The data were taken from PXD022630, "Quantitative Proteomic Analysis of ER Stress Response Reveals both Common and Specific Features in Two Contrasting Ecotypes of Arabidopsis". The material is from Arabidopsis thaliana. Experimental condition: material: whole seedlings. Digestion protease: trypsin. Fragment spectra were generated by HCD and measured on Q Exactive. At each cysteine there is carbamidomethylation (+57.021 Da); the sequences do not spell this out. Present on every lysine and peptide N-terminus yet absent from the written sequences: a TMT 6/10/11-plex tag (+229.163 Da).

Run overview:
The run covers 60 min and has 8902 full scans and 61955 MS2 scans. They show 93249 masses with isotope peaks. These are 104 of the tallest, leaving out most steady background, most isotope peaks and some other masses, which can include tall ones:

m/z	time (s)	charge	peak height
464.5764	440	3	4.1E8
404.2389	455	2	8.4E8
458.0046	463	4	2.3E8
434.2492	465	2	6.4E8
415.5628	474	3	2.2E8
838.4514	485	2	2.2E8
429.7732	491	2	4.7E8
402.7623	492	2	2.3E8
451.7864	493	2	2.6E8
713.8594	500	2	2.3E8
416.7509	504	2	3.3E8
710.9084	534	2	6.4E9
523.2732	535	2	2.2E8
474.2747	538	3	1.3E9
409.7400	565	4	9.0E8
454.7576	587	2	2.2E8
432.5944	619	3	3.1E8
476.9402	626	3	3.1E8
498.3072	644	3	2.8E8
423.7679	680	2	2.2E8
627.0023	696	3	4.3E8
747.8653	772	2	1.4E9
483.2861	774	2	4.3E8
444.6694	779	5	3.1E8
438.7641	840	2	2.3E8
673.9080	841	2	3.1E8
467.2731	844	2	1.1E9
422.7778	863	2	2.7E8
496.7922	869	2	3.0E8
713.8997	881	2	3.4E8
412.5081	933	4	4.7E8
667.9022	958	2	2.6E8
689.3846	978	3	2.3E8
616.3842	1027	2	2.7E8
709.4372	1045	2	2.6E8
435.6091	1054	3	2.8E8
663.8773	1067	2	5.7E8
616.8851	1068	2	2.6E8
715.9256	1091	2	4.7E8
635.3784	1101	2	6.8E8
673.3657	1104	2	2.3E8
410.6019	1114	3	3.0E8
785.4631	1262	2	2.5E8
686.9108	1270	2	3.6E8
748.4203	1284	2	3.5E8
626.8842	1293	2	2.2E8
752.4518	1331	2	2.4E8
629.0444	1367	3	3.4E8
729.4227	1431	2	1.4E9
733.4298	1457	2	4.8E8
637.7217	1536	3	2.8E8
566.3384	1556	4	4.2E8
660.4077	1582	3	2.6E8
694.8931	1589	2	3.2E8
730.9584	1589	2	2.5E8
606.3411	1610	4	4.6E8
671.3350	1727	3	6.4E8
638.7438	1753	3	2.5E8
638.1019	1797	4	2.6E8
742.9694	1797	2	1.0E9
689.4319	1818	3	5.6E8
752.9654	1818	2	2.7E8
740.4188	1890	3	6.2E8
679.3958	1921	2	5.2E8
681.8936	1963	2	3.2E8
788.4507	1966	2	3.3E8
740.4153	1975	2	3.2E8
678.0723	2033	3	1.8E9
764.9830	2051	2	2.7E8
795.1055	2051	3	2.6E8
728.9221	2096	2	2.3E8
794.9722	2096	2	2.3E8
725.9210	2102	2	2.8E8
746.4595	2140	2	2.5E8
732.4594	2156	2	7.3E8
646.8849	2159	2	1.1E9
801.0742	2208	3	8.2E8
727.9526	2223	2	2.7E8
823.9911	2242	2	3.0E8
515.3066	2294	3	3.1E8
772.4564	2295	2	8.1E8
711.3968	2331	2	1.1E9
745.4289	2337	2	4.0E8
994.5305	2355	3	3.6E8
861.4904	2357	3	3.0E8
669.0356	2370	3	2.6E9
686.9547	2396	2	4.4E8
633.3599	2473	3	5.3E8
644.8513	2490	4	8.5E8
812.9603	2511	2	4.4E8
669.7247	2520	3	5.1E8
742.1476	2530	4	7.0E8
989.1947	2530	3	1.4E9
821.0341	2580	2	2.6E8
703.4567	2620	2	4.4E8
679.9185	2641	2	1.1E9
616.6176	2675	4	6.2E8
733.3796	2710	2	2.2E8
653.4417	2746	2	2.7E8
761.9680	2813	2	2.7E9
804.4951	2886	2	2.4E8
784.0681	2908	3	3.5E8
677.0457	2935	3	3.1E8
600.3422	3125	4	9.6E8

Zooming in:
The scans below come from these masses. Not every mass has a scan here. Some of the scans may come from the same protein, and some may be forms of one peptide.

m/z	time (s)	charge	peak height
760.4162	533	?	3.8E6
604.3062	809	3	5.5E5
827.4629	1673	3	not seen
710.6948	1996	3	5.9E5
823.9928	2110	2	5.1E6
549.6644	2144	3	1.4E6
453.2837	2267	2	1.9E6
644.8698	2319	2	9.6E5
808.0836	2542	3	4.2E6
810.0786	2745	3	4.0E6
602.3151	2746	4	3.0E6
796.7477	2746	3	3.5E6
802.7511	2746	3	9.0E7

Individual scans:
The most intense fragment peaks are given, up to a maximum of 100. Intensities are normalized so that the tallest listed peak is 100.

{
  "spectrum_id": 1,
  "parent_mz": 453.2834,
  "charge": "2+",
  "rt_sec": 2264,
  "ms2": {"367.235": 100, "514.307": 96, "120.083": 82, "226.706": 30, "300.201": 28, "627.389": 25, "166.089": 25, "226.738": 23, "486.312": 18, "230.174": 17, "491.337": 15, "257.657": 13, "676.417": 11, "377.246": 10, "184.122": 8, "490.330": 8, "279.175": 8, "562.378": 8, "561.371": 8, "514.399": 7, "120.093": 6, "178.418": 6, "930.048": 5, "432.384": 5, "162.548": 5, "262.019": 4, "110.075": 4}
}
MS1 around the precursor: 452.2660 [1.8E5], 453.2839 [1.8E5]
Interpreted peaks: 300.201: y_3, 367.235: b_1, 230.174: intact tag
Top hit: HPAAPAL
Certainty: 60%
Source protein: Proteasome activator subunit 4 (PA200, F4JC97), if the peptide is right

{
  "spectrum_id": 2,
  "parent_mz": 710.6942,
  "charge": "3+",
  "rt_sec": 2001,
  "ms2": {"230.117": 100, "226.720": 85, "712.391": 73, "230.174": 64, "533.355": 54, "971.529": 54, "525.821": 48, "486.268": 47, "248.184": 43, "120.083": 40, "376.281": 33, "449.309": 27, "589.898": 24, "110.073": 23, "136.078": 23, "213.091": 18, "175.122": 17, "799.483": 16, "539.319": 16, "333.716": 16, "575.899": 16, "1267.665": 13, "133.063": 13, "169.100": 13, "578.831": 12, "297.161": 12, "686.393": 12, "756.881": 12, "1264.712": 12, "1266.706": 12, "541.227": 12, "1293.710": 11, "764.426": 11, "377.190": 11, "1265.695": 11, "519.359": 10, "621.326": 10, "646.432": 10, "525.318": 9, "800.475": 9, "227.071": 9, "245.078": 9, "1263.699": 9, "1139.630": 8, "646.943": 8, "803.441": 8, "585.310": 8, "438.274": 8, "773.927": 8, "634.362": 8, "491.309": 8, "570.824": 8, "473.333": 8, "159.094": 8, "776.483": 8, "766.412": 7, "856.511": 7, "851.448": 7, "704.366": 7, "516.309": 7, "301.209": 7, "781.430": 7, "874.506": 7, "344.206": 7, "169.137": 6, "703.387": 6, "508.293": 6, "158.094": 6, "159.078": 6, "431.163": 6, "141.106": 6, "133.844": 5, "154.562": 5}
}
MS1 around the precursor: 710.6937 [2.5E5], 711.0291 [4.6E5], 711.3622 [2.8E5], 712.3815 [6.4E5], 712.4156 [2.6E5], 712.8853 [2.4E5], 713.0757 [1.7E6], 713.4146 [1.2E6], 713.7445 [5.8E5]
Interpreted peaks: 133.063: y_1, 230.117: y_2, 377.190: y_3, 301.209: b_1, 438.274: b_2, 539.319: b_3, 686.393: b_4, 799.483: b_5, 856.511: b_6, 971.529: b_7, 486.268: b_7++, 1139.630: b_9, 1267.665: b_10, 634.362: b_10++, 213.091: y_2-NH3, 297.161: internal PAQ, 541.227: internal PAQED, 110.073: imm H, 120.083: imm F, 230.174: intact tag, 800.475: b_5 M+1
Top hit: AHTFLGDPAQEDEIFPN
Certainty: 99%
Source protein: Acetolactate synthase, chloroplastic (ALS, P17597)

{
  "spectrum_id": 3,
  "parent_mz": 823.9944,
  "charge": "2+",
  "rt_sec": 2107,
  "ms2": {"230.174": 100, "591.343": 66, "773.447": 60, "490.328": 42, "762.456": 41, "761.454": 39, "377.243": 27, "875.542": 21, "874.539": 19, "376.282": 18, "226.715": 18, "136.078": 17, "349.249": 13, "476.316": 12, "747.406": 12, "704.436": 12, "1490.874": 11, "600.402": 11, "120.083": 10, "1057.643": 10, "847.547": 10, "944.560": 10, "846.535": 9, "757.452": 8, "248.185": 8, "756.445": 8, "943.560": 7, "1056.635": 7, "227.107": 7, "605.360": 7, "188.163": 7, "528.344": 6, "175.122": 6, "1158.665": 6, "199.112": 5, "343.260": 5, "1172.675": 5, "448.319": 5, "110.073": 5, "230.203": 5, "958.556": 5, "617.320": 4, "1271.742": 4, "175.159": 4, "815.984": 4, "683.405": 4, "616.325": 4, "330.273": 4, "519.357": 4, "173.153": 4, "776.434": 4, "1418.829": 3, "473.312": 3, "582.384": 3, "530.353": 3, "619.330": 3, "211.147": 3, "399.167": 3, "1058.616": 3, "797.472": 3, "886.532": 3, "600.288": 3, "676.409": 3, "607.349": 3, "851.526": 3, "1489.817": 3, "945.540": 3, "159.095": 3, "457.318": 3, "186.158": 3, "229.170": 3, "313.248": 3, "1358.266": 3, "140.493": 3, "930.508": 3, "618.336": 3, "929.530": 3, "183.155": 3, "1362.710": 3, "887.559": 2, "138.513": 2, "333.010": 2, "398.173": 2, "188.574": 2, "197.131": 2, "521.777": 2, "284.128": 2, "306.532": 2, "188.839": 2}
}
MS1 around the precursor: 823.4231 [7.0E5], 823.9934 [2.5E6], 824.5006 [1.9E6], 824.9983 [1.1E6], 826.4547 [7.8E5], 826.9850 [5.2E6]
Interpreted peaks: 376.282: y_1, 490.328: y_2, 605.360: y_3, 773.447: y_5, 886.532: y_6, 943.560: y_7, 1056.635: y_8, 377.243: b_1, 476.316: b_2, 591.343: b_3, 704.436: b_4, 761.454: b_5, 874.539: b_6, 349.249: a_1, 448.319: a_2, 846.535: a_6, 183.155: internal IP-CO, 211.147: internal IP, 284.128: internal PAN[Deamidated], 398.173: internal PAN[Deamidated]N, 120.083: imm F, 230.174: intact tag, 875.542: b_6 M+1
Top hit: FVDIGIPAN[Deamidated]NK
Certainty: 99%
Source protein: Small ribosomal subunit protein uS2z (RPSaA, Q08682) (or a close relative)

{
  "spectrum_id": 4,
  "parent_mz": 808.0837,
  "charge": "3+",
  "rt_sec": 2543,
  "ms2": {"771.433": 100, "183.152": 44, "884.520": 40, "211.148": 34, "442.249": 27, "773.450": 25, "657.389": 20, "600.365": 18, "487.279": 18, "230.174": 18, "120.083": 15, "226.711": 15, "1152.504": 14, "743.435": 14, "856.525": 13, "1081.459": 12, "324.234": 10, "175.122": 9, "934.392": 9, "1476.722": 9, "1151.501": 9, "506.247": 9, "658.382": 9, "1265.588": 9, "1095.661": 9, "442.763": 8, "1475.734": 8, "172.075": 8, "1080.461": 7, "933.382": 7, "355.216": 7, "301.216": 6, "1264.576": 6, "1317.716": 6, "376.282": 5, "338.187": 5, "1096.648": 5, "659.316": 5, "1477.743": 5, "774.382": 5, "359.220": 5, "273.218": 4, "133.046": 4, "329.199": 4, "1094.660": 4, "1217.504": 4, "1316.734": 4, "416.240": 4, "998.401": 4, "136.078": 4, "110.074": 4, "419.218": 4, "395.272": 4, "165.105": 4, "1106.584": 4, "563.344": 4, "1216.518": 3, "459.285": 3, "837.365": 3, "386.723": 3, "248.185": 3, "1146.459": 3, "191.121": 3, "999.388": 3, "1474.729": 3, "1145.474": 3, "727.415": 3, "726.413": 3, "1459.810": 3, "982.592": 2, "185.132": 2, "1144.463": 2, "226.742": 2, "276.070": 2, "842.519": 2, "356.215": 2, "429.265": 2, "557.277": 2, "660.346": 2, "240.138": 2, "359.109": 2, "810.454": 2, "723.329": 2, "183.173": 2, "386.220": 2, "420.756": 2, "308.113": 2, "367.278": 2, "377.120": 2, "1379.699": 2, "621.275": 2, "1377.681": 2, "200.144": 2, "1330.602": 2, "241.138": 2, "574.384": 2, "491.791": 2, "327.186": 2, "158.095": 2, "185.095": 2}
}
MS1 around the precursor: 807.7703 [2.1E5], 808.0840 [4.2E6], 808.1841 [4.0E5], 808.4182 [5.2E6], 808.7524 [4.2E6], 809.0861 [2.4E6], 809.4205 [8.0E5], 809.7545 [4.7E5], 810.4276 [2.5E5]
Interpreted peaks: 175.122: y_1, 419.218: y_3, 506.247: y_4, 621.275: y_5, 1144.463: y_9, 359.220: b_1, 416.240: b_2, 487.279: b_3, 600.365: b_4, 657.389: b_5, 771.433: b_6, 884.520: b_7, 1094.660: b_9, 158.095: y_1-NH3, 355.216: y_3-CH4SO, 442.249: y_4-CH4SO, 557.277: y_5-CH4SO, 933.382: y_8-CH4SO, 1080.461: y_9-CH4SO, 1151.501: y_10-CH4SO, 1264.576: y_11-CH4SO, 1377.681: y_12-CH4SO, 1474.729: y_13-CH4SO, 459.285: a_3, 743.435: a_6, 856.525: a_7, 324.234: internal IPI, 359.109: internal CDT-H2O, 377.120: internal CDT, 395.272: internal PIIA, 120.083: imm F, 133.046: imm C(cam), 230.174: intact tag, 356.215: y_3-CH4SO M+1, 658.382: b_5 M+1, 1145.474: y_9 M+1, 1146.459: y_9 M+2, 1265.588: y_11-CH4SO M+1
Top hit: EGALGNIPIIAFCDTDSPM[Oxidation]R
Certainty: 99%
Source protein: Small ribosomal subunit protein uS2z (RPSaA, Q08682)

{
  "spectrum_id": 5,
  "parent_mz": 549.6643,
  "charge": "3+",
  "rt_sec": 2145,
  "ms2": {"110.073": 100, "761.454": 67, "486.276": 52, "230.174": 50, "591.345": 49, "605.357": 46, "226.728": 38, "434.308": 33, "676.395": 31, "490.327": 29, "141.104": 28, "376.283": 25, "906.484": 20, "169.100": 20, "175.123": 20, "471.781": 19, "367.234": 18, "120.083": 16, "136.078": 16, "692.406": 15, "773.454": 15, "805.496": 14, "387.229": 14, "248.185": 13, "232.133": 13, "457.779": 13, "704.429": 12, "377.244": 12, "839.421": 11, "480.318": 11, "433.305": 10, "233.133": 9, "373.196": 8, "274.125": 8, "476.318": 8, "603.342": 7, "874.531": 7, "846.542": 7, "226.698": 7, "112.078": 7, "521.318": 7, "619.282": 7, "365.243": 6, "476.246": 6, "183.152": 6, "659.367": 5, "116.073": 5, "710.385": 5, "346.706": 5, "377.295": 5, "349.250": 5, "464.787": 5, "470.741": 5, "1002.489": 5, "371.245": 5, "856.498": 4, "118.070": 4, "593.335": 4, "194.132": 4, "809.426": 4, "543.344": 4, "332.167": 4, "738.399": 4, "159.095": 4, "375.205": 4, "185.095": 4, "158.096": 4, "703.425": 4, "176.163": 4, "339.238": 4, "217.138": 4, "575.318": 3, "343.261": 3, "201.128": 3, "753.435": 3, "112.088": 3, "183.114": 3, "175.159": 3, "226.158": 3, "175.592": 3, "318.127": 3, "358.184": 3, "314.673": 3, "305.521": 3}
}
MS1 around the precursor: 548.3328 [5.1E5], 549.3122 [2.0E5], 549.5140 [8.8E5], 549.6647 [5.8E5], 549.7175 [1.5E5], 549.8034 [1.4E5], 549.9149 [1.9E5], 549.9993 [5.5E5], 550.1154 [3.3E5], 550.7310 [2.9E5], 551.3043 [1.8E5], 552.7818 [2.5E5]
Same neutral mass as scan 3, at another charge. The peaks in common include that scan's b_3, b_4, b_5, b_6, y_1, y_2, y_3 and y_5.
Interpreted peaks: 376.283: y_1, 490.327: y_2, 605.357: y_3, 676.395: y_4, 773.454: y_5, 387.229: y_5++, 377.244: b_1, 476.318: b_2, 591.345: b_3, 704.429: b_4, 761.454: b_5, 874.531: b_6, 659.367: y_4-NH3, 349.250: a_1, 846.542: a_6, 120.083: imm F, 230.174: intact tag
Top hit: FVDIGIPAN[Deamidated]NK
Certainty: 95%
Source protein: Small ribosomal subunit protein uS2z (RPSaA, Q08682) (or a close relative)

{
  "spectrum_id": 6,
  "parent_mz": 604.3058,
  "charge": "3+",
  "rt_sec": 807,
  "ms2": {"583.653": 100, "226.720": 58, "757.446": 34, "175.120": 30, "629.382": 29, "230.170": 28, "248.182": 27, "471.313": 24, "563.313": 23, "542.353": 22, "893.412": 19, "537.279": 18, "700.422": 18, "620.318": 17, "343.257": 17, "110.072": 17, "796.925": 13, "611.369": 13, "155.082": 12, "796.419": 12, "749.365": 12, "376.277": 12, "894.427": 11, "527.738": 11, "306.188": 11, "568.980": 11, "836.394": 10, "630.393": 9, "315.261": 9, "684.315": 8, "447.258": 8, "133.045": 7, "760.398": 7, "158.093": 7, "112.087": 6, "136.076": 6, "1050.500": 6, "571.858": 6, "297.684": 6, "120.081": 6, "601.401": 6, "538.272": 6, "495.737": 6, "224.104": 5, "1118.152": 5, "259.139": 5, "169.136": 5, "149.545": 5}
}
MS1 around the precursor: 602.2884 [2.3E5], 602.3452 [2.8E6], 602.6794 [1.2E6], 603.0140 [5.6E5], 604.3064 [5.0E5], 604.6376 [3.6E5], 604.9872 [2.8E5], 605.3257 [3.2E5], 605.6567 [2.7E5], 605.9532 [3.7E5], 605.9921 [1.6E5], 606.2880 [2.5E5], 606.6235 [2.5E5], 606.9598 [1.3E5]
Interpreted peaks: 175.120: y_1, 537.279: y_5, 684.315: y_6, 527.738: y_10++, 343.257: b_1, 471.313: b_2, 542.353: b_3, 629.382: b_4, 700.422: b_5, 757.446: b_6, 158.093: y_1-NH3, 259.139: y_2-NH3, 620.318: y_6-CH4SO, 749.365: y_7-CH4SO, 836.394: y_8-CH4SO, 893.412: y_9-CH4SO, 495.737: y_10-CH4SO++, 611.369: b_4-H2O, 315.261: a_1, 112.087: imm R-NH3, 120.081: imm F, 230.170: intact tag, 630.393: b_4 M+1, 894.427: y_9-CH4SO M+1
Top hit: IQASAGPGSEM[Oxidation]GGFTR
Certainty: 90%
Source protein: Hydroxyproline O-arabinosyltransferase 1 (HPAT1, Q8W4E6)

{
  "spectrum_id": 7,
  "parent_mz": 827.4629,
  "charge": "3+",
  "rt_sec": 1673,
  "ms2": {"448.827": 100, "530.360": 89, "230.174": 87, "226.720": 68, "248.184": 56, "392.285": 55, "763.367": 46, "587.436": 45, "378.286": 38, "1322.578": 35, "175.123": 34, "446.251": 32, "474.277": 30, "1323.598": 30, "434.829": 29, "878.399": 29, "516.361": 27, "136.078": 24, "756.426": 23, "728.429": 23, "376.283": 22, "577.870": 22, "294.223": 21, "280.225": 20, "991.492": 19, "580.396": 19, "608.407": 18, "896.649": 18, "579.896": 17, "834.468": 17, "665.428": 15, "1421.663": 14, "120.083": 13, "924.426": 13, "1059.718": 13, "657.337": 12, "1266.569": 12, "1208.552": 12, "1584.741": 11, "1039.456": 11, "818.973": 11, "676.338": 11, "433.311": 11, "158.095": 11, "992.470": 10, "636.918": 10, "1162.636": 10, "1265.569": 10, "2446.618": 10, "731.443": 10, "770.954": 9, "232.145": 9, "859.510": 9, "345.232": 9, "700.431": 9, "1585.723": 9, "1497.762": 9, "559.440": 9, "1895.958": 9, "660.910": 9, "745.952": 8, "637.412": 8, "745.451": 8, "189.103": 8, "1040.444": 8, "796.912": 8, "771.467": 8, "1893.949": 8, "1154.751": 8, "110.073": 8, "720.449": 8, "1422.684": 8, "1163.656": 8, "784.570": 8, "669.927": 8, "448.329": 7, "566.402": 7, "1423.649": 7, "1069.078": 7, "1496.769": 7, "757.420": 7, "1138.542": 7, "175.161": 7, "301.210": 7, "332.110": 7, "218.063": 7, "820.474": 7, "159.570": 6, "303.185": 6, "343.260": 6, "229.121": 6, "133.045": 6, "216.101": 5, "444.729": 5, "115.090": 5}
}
Interpreted peaks: 175.123: y_1, 232.145: y_2, 345.232: y_3, 474.277: y_4, 676.338: y_6, 763.367: y_7, 878.399: y_8, 991.492: y_9, 1208.552: y_11, 1265.569: y_12, 1322.578: y_13, 1421.663: y_14, 1584.741: y_15, 1893.949: y_18, 587.436: b_1, 294.223: b_1++, 392.285: b_3++, 896.649: b_4, 448.827: b_4++, 1059.718: b_5, 530.360: b_5++, 579.896: b_6++, 608.407: b_7++, 636.918: b_8++, 665.428: b_9++, 745.451: b_10++, 859.510: b_12++, 158.095: y_1-NH3, 559.440: a_1, 218.063: internal GC, 229.121: internal LN[Deamidated], 332.110: internal SDE, 133.045: imm C(cam), 136.078: imm Y, 230.174: intact tag, 580.396: b_6++ M+1, 637.412: b_8++ M+1, 745.952: b_10++ M+1, 1266.569: y_12 M+1, 1323.598: y_13 M+1, 1422.684: y_14 M+1, 1585.723: y_15 M+1
Top hit: KPVLYVGGGCLN[Deamidated]SSDELGR
Certainty: 99%
Source protein: Acetolactate synthase, chloroplastic (ALS, P17597)

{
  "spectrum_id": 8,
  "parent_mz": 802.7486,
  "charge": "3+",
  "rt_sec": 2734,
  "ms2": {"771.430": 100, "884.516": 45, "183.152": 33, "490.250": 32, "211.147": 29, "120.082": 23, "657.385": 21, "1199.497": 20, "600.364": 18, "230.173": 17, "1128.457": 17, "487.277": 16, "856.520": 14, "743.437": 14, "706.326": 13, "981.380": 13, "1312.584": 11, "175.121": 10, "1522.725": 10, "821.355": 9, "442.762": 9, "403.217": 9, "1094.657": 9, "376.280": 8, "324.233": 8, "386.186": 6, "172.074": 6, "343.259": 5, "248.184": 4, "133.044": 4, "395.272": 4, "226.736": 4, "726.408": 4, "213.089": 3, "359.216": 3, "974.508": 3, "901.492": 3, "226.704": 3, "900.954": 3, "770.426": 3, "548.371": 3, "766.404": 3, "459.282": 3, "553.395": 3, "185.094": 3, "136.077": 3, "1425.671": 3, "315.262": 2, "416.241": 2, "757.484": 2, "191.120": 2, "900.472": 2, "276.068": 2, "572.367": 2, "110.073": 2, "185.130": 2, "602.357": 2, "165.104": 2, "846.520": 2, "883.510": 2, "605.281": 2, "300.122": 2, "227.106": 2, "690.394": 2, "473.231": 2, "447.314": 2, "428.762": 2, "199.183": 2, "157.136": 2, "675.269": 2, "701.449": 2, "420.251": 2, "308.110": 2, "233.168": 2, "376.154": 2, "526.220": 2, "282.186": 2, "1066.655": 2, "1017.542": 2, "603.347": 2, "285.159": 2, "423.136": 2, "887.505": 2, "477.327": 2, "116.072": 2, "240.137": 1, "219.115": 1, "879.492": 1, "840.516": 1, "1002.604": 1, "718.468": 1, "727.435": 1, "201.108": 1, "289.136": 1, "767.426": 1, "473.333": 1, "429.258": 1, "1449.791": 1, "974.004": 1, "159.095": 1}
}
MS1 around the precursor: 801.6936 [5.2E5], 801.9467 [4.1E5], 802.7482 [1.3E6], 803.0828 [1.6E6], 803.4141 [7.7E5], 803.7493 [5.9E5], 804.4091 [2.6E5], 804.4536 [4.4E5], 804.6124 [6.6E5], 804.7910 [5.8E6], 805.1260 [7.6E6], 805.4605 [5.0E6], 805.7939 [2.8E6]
Relative to scan 4, this peptide measures about 16.01 Da lighter. Shared peaks include scan 4's b_2, b_3, b_4, b_5, b_6, b_7, b_9 and y_1. Moved by the same mass: that scan's y_3 to 403.217, y_4 to 490.250, y_5 to 605.281, y_9 to 1128.457.
Interpreted peaks: 175.121: y_1, 403.217: y_3, 490.250: y_4, 605.281: y_5, 706.326: y_6, 821.355: y_7, 981.380: y_8, 1128.457: y_9, 1199.497: y_10, 1312.584: y_11, 1425.671: y_12, 1522.725: y_13, 359.216: b_1, 416.241: b_2, 487.277: b_3, 600.364: b_4, 657.385: b_5, 771.430: b_6, 884.516: b_7, 1094.657: b_9, 289.136: y_2-NH3, 386.186: y_3-NH3, 459.282: a_3, 572.367: a_4, 743.437: a_6, 856.520: a_7, 1066.655: a_9, 157.136: internal AL-CO, 172.074: internal GN, 183.152: internal IP-CO, 185.094: internal SP, 185.130: internal AL, 191.120: internal AF-CO, 211.147: internal IP, 219.115: internal AF, 276.068: internal CD, 285.159: internal LGN, 300.122: internal DSP, 308.110: internal FC, 324.233: internal IPI, 395.272: internal PIIA, 423.136: internal FCD, 120.082: imm F, 133.044: imm C(cam), 230.173: intact tag
Top hit: EGALGNIPIIAFCDTDSPMR
Certainty: 99%
Source protein: Small ribosomal subunit protein uS2z (RPSaA, Q08682)

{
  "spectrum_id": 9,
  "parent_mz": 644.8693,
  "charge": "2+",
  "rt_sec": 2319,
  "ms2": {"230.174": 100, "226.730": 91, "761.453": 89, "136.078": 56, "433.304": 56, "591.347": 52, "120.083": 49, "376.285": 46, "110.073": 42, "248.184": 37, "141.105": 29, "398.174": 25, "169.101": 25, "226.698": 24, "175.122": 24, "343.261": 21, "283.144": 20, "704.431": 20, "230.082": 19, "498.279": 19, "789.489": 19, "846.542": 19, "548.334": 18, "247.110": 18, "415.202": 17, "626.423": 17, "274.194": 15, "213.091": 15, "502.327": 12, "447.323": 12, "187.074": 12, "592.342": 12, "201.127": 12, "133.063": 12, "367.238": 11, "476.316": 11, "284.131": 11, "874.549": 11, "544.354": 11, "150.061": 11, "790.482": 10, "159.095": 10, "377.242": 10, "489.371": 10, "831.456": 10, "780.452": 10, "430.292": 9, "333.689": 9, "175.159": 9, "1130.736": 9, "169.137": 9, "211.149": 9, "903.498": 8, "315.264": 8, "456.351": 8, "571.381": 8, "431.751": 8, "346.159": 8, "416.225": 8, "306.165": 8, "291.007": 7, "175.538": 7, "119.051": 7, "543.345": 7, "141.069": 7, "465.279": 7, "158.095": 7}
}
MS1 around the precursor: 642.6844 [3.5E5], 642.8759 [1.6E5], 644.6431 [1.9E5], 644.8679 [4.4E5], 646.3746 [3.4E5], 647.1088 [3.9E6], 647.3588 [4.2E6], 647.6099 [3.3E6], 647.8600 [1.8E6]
Compared with scan 5, the neutral mass is about 358.25 Da lighter. Shared peaks include scan 5's b_1, b_2, b_3, b_4 and b_5. Moved by the same mass: scan 5's y_3 to 247.110 (y_2 here), y_5 to 415.202 (y_4 here).
Interpreted peaks: 133.063: y_1, 247.110: y_2, 415.202: y_4, 377.242: b_1, 476.316: b_2, 591.347: b_3, 704.431: b_4, 761.453: b_5, 230.082: y_2-NH3, 398.174: y_4-NH3, 283.144: internal PAN, 120.083: imm F, 230.174: intact tag, 592.342: b_3 M+1
Top hit: FVDIGIPANN
Certainty: 99%
Source protein: Small ribosomal subunit protein uS2z (RPSaA, Q08682) (or a close relative)

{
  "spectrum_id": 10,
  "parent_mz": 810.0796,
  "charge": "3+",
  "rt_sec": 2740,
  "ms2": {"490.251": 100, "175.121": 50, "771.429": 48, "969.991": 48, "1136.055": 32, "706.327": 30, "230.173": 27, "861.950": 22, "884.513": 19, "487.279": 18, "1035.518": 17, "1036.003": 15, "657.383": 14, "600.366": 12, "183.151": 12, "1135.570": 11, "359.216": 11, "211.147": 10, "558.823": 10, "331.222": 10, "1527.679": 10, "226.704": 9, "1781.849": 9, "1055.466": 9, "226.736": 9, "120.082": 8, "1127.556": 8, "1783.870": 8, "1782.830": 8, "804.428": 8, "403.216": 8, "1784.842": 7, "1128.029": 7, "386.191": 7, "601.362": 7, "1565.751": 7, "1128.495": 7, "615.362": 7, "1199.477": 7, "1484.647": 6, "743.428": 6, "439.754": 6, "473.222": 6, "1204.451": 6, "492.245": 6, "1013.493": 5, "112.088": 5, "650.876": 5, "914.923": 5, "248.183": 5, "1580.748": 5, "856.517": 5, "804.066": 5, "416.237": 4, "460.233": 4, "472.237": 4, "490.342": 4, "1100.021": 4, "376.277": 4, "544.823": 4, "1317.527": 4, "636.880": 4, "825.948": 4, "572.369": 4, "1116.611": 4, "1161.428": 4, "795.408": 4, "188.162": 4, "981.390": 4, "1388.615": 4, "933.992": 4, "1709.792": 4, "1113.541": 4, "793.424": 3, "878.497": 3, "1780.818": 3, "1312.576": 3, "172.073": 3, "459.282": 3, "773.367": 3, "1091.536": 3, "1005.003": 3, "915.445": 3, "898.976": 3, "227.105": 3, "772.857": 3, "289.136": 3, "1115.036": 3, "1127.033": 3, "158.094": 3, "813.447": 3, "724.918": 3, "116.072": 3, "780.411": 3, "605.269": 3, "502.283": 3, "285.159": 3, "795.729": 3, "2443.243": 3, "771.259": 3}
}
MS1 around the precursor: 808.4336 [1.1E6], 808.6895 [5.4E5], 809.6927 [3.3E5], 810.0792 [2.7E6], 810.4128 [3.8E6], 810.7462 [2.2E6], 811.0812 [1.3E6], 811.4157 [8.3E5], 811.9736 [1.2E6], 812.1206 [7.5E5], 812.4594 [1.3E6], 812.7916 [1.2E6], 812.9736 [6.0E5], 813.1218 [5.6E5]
Interpreted peaks: none
Top hit: no reliable match

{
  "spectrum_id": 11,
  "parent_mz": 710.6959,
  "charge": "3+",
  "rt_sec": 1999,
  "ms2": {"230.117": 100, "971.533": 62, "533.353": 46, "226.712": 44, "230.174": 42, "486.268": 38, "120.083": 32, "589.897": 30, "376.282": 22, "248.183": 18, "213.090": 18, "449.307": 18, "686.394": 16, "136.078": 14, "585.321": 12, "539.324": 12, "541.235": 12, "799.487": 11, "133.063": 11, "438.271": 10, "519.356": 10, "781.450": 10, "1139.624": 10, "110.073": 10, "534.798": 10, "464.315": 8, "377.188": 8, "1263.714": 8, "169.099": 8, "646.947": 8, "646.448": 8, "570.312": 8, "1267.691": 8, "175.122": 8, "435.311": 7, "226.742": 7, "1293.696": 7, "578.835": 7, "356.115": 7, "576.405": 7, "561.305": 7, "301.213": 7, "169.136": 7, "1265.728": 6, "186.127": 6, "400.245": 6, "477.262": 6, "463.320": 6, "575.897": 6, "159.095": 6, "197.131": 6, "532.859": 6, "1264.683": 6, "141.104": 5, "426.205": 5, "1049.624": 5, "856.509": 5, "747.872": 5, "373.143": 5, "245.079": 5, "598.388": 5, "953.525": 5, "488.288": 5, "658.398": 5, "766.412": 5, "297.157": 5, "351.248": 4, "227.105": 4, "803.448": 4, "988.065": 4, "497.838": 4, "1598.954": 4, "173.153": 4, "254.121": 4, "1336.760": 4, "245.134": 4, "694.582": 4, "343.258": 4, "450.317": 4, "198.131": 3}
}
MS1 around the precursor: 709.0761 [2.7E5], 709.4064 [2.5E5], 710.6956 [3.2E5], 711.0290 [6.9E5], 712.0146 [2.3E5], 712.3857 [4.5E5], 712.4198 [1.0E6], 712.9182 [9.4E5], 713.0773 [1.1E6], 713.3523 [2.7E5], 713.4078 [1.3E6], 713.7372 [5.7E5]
Same precursor as scan 2 and at about the same time. Recurring here: scan 2's b_6, b_7, b_7++, b_9, b_10, y_1, y_2 and y_3.
Interpreted peaks: 133.063: y_1, 230.117: y_2, 377.188: y_3, 301.213: b_1, 438.271: b_2, 539.324: b_3, 686.394: b_4, 799.487: b_5, 400.245: b_5++, 856.509: b_6, 971.533: b_7, 486.268: b_7++, 534.798: b_8++, 1139.624: b_9, 570.312: b_9++, 1267.691: b_10, 213.090: y_2-NH3, 953.525: b_7-H2O, 477.262: b_7-H2O++, 561.305: b_9-H2O++, 747.872: b_12-NH3++, 658.398: a_4, 141.104: internal PA-CO, 169.099: internal PA, 245.079: internal ED, 245.134: internal FP, 297.157: internal PAQ, 373.143: internal QED, 426.205: internal PAQE, 541.235: internal PAQED, 110.073: imm H, 120.083: imm F, 230.174: intact tag
Top hit: AHTFLGDPAQEDEIFPN
Certainty: 99%
Source protein: Acetolactate synthase, chloroplastic (ALS, P17597)

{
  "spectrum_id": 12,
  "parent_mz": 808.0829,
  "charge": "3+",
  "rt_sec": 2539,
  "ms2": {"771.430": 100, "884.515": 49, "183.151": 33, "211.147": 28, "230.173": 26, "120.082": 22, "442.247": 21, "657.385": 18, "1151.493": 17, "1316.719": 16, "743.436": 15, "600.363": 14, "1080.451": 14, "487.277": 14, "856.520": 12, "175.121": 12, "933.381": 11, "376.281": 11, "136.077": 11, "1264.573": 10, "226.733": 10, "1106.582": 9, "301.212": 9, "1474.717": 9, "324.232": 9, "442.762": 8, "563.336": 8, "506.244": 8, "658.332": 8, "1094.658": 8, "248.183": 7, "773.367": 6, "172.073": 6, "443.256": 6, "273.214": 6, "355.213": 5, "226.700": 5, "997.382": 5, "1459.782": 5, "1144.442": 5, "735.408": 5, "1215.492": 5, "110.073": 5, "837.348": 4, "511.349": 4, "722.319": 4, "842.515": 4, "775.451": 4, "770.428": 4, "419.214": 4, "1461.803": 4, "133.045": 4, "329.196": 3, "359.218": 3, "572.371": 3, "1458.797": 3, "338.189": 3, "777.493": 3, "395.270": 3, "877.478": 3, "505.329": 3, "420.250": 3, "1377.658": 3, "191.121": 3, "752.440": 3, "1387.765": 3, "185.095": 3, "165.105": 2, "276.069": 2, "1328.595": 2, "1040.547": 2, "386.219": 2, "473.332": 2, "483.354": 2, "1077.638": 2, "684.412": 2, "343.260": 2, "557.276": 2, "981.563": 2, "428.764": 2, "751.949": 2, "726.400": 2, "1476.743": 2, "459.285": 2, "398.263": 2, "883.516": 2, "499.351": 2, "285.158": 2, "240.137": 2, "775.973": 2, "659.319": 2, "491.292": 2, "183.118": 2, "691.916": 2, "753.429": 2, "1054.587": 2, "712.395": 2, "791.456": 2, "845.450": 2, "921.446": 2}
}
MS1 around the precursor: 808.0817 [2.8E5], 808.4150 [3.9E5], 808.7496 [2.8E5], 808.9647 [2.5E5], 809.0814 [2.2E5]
The same precursor as scan 4 and at about the same time. Recurring here: scan 4's b_5, b_6, b_7, b_9, y_1, y_3, y_4 and y_9.
Interpreted peaks: 175.121: y_1, 419.214: y_3, 506.244: y_4, 722.319: y_6, 837.348: y_7, 997.382: y_8, 1144.442: y_9, 1215.492: y_10, 359.218: b_1, 487.277: b_3, 600.363: b_4, 657.385: b_5, 771.430: b_6, 884.515: b_7, 981.563: b_8, 1094.658: b_9, 355.213: y_3-CH4SO, 442.247: y_4-CH4SO, 557.276: y_5-CH4SO, 658.332: y_6-CH4SO, 933.381: y_8-CH4SO, 1080.451: y_9-CH4SO, 1151.493: y_10-CH4SO, 1264.573: y_11-CH4SO, 1377.658: y_12-CH4SO, 1474.717: y_13-CH4SO, 1077.638: b_9-NH3, 459.285: a_3, 572.371: a_4, 743.436: a_6, 856.520: a_7, 285.158: internal LGN, 324.232: internal IPI, 395.270: internal PIIA, 120.082: imm F, 133.045: imm C(cam), 230.173: intact tag, 443.256: y_4-CH4SO M+1
Top hit: EGALGNIPIIAFCDTDSPM[Oxidation]R
Certainty: 99%
Source protein: Small ribosomal subunit protein uS2z (RPSaA, Q08682)

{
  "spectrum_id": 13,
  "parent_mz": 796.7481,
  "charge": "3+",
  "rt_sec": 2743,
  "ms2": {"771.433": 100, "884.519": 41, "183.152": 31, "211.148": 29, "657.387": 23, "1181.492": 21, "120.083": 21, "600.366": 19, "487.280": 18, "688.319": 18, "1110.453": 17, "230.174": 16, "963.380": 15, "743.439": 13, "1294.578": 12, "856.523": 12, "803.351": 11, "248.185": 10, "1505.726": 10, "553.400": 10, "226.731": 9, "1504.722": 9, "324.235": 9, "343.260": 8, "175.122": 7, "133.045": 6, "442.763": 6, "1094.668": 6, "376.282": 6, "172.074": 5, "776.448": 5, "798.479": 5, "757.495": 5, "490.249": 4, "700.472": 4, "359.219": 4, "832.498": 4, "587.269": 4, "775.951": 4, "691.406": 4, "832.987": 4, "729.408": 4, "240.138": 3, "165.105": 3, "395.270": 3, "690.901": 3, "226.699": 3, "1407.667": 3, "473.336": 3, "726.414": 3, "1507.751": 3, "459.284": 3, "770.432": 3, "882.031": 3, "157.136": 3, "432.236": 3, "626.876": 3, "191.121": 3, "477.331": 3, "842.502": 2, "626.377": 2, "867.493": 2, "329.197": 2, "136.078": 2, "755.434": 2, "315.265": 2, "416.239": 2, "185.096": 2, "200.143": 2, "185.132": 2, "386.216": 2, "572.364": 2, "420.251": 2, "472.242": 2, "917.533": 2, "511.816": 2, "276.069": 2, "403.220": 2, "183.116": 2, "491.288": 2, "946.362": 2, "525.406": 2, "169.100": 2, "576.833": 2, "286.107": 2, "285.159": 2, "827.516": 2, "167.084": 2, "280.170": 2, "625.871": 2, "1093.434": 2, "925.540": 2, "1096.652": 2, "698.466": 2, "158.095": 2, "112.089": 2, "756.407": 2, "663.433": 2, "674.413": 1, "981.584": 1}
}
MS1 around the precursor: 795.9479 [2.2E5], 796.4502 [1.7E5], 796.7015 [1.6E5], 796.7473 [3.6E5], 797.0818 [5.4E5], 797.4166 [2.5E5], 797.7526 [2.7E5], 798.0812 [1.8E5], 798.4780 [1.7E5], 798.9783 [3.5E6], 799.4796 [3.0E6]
Relative to scan 8, the neutral mass is about 18.00 Da lighter. Shared peaks include scan 8's b_4, b_5, b_6, b_7, b_9, y_1, y_3 and y_4. Moved by the same mass: that scan's y_5 to 587.269, y_6 to 688.319, y_7 to 803.351, y_8 to 963.380, y_9 to 1110.453.
Interpreted peaks: 175.122: y_1, 403.220: y_3, 490.249: y_4, 587.269: y_5, 688.319: y_6, 803.351: y_7, 963.380: y_8, 1110.453: y_9, 1181.492: y_10, 1294.578: y_11, 1407.667: y_12, 1504.722: y_13, 359.219: b_1, 416.239: b_2, 487.280: b_3, 600.366: b_4, 657.387: b_5, 771.433: b_6, 884.519: b_7, 981.584: b_8, 1094.668: b_9, 158.095: y_1-NH3, 472.242: y_4-H2O, 946.362: y_8-NH3, 1093.434: y_9-NH3, 867.493: b_7-NH3, 459.284: a_3, 572.364: a_4, 743.439: a_6, 856.523: a_7, 157.136: internal AL-CO, 167.084: internal SP-H2O, 172.074: internal GN, 183.152: internal IP-CO, 185.096: internal SP, 185.132: internal AL, 211.148: internal IP, 276.069: internal CD, 285.159: internal LGN, 286.107: internal TD[Dehydrated]S, 324.235: internal IPI, 395.270: internal PIIA, 112.089: imm R-NH3, 120.083: imm F, 133.045: imm C(cam), 230.174: intact tag, 1505.726: y_13 M+1
Top hit: EGALGNIPIIAFCDTD[Dehydrated]SPMR
Certainty: 60%
Runners-up: EGALGNIPIIAFCDT[Dehydrated]DSPMR [20%]; EGALGNIPIIAFCDTDS[Dehydrated]PMR [10%]
Too few site-determining ions to place the modification firmly.
Source protein: Small ribosomal subunit protein uS2z (RPSaA, Q08682)

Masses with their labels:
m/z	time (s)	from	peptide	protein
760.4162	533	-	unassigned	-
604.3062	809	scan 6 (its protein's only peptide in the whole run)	IQASAGPGSEM[Oxidation]GGFTR	HPAT1 (rests on one peptide)
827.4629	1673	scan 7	KPVLYVGGGCLN[Deamidated]SSDELGR	ALS
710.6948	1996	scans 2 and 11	AHTFLGDPAQEDEIFPN	ALS
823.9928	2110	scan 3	FVDIGIPAN[Deamidated]NK	RPSaA (or a close relative)
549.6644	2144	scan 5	FVDIGIPAN[Deamidated]NK	RPSaA (or a close relative)
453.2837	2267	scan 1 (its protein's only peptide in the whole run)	HPAAPAL (uncertain)	PA200, if the peptide is right (rests on one peptide)
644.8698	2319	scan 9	FVDIGIPANN	RPSaA (or a close relative)
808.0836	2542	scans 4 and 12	EGALGNIPIIAFCDTDSPM[Oxidation]R	RPSaA
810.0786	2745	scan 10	unassigned	-
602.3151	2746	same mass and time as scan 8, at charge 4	EGALGNIPIIAFCDTDSPMR	RPSaA
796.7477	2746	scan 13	EGALGNIPIIAFCDTD[Dehydrated]SPMR (site uncertain)	RPSaA
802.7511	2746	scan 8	EGALGNIPIIAFCDTDSPMR	RPSaA

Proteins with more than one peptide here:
- Scans 2, 7 and 11: 2 peptides of Acetolactate synthase, chloroplastic (ALS, P17597). These scans cover residues 301-319 and 584-600 of its 670 residues.
- Scans 3, 4, 5, 8, 9, 12 and 13: 3 peptides of Small ribosomal subunit protein uS2z (RPSaA, Q08682). These scans cover residues 140-170 of its 298 residues. 2 of the peptides could also come from a close relative.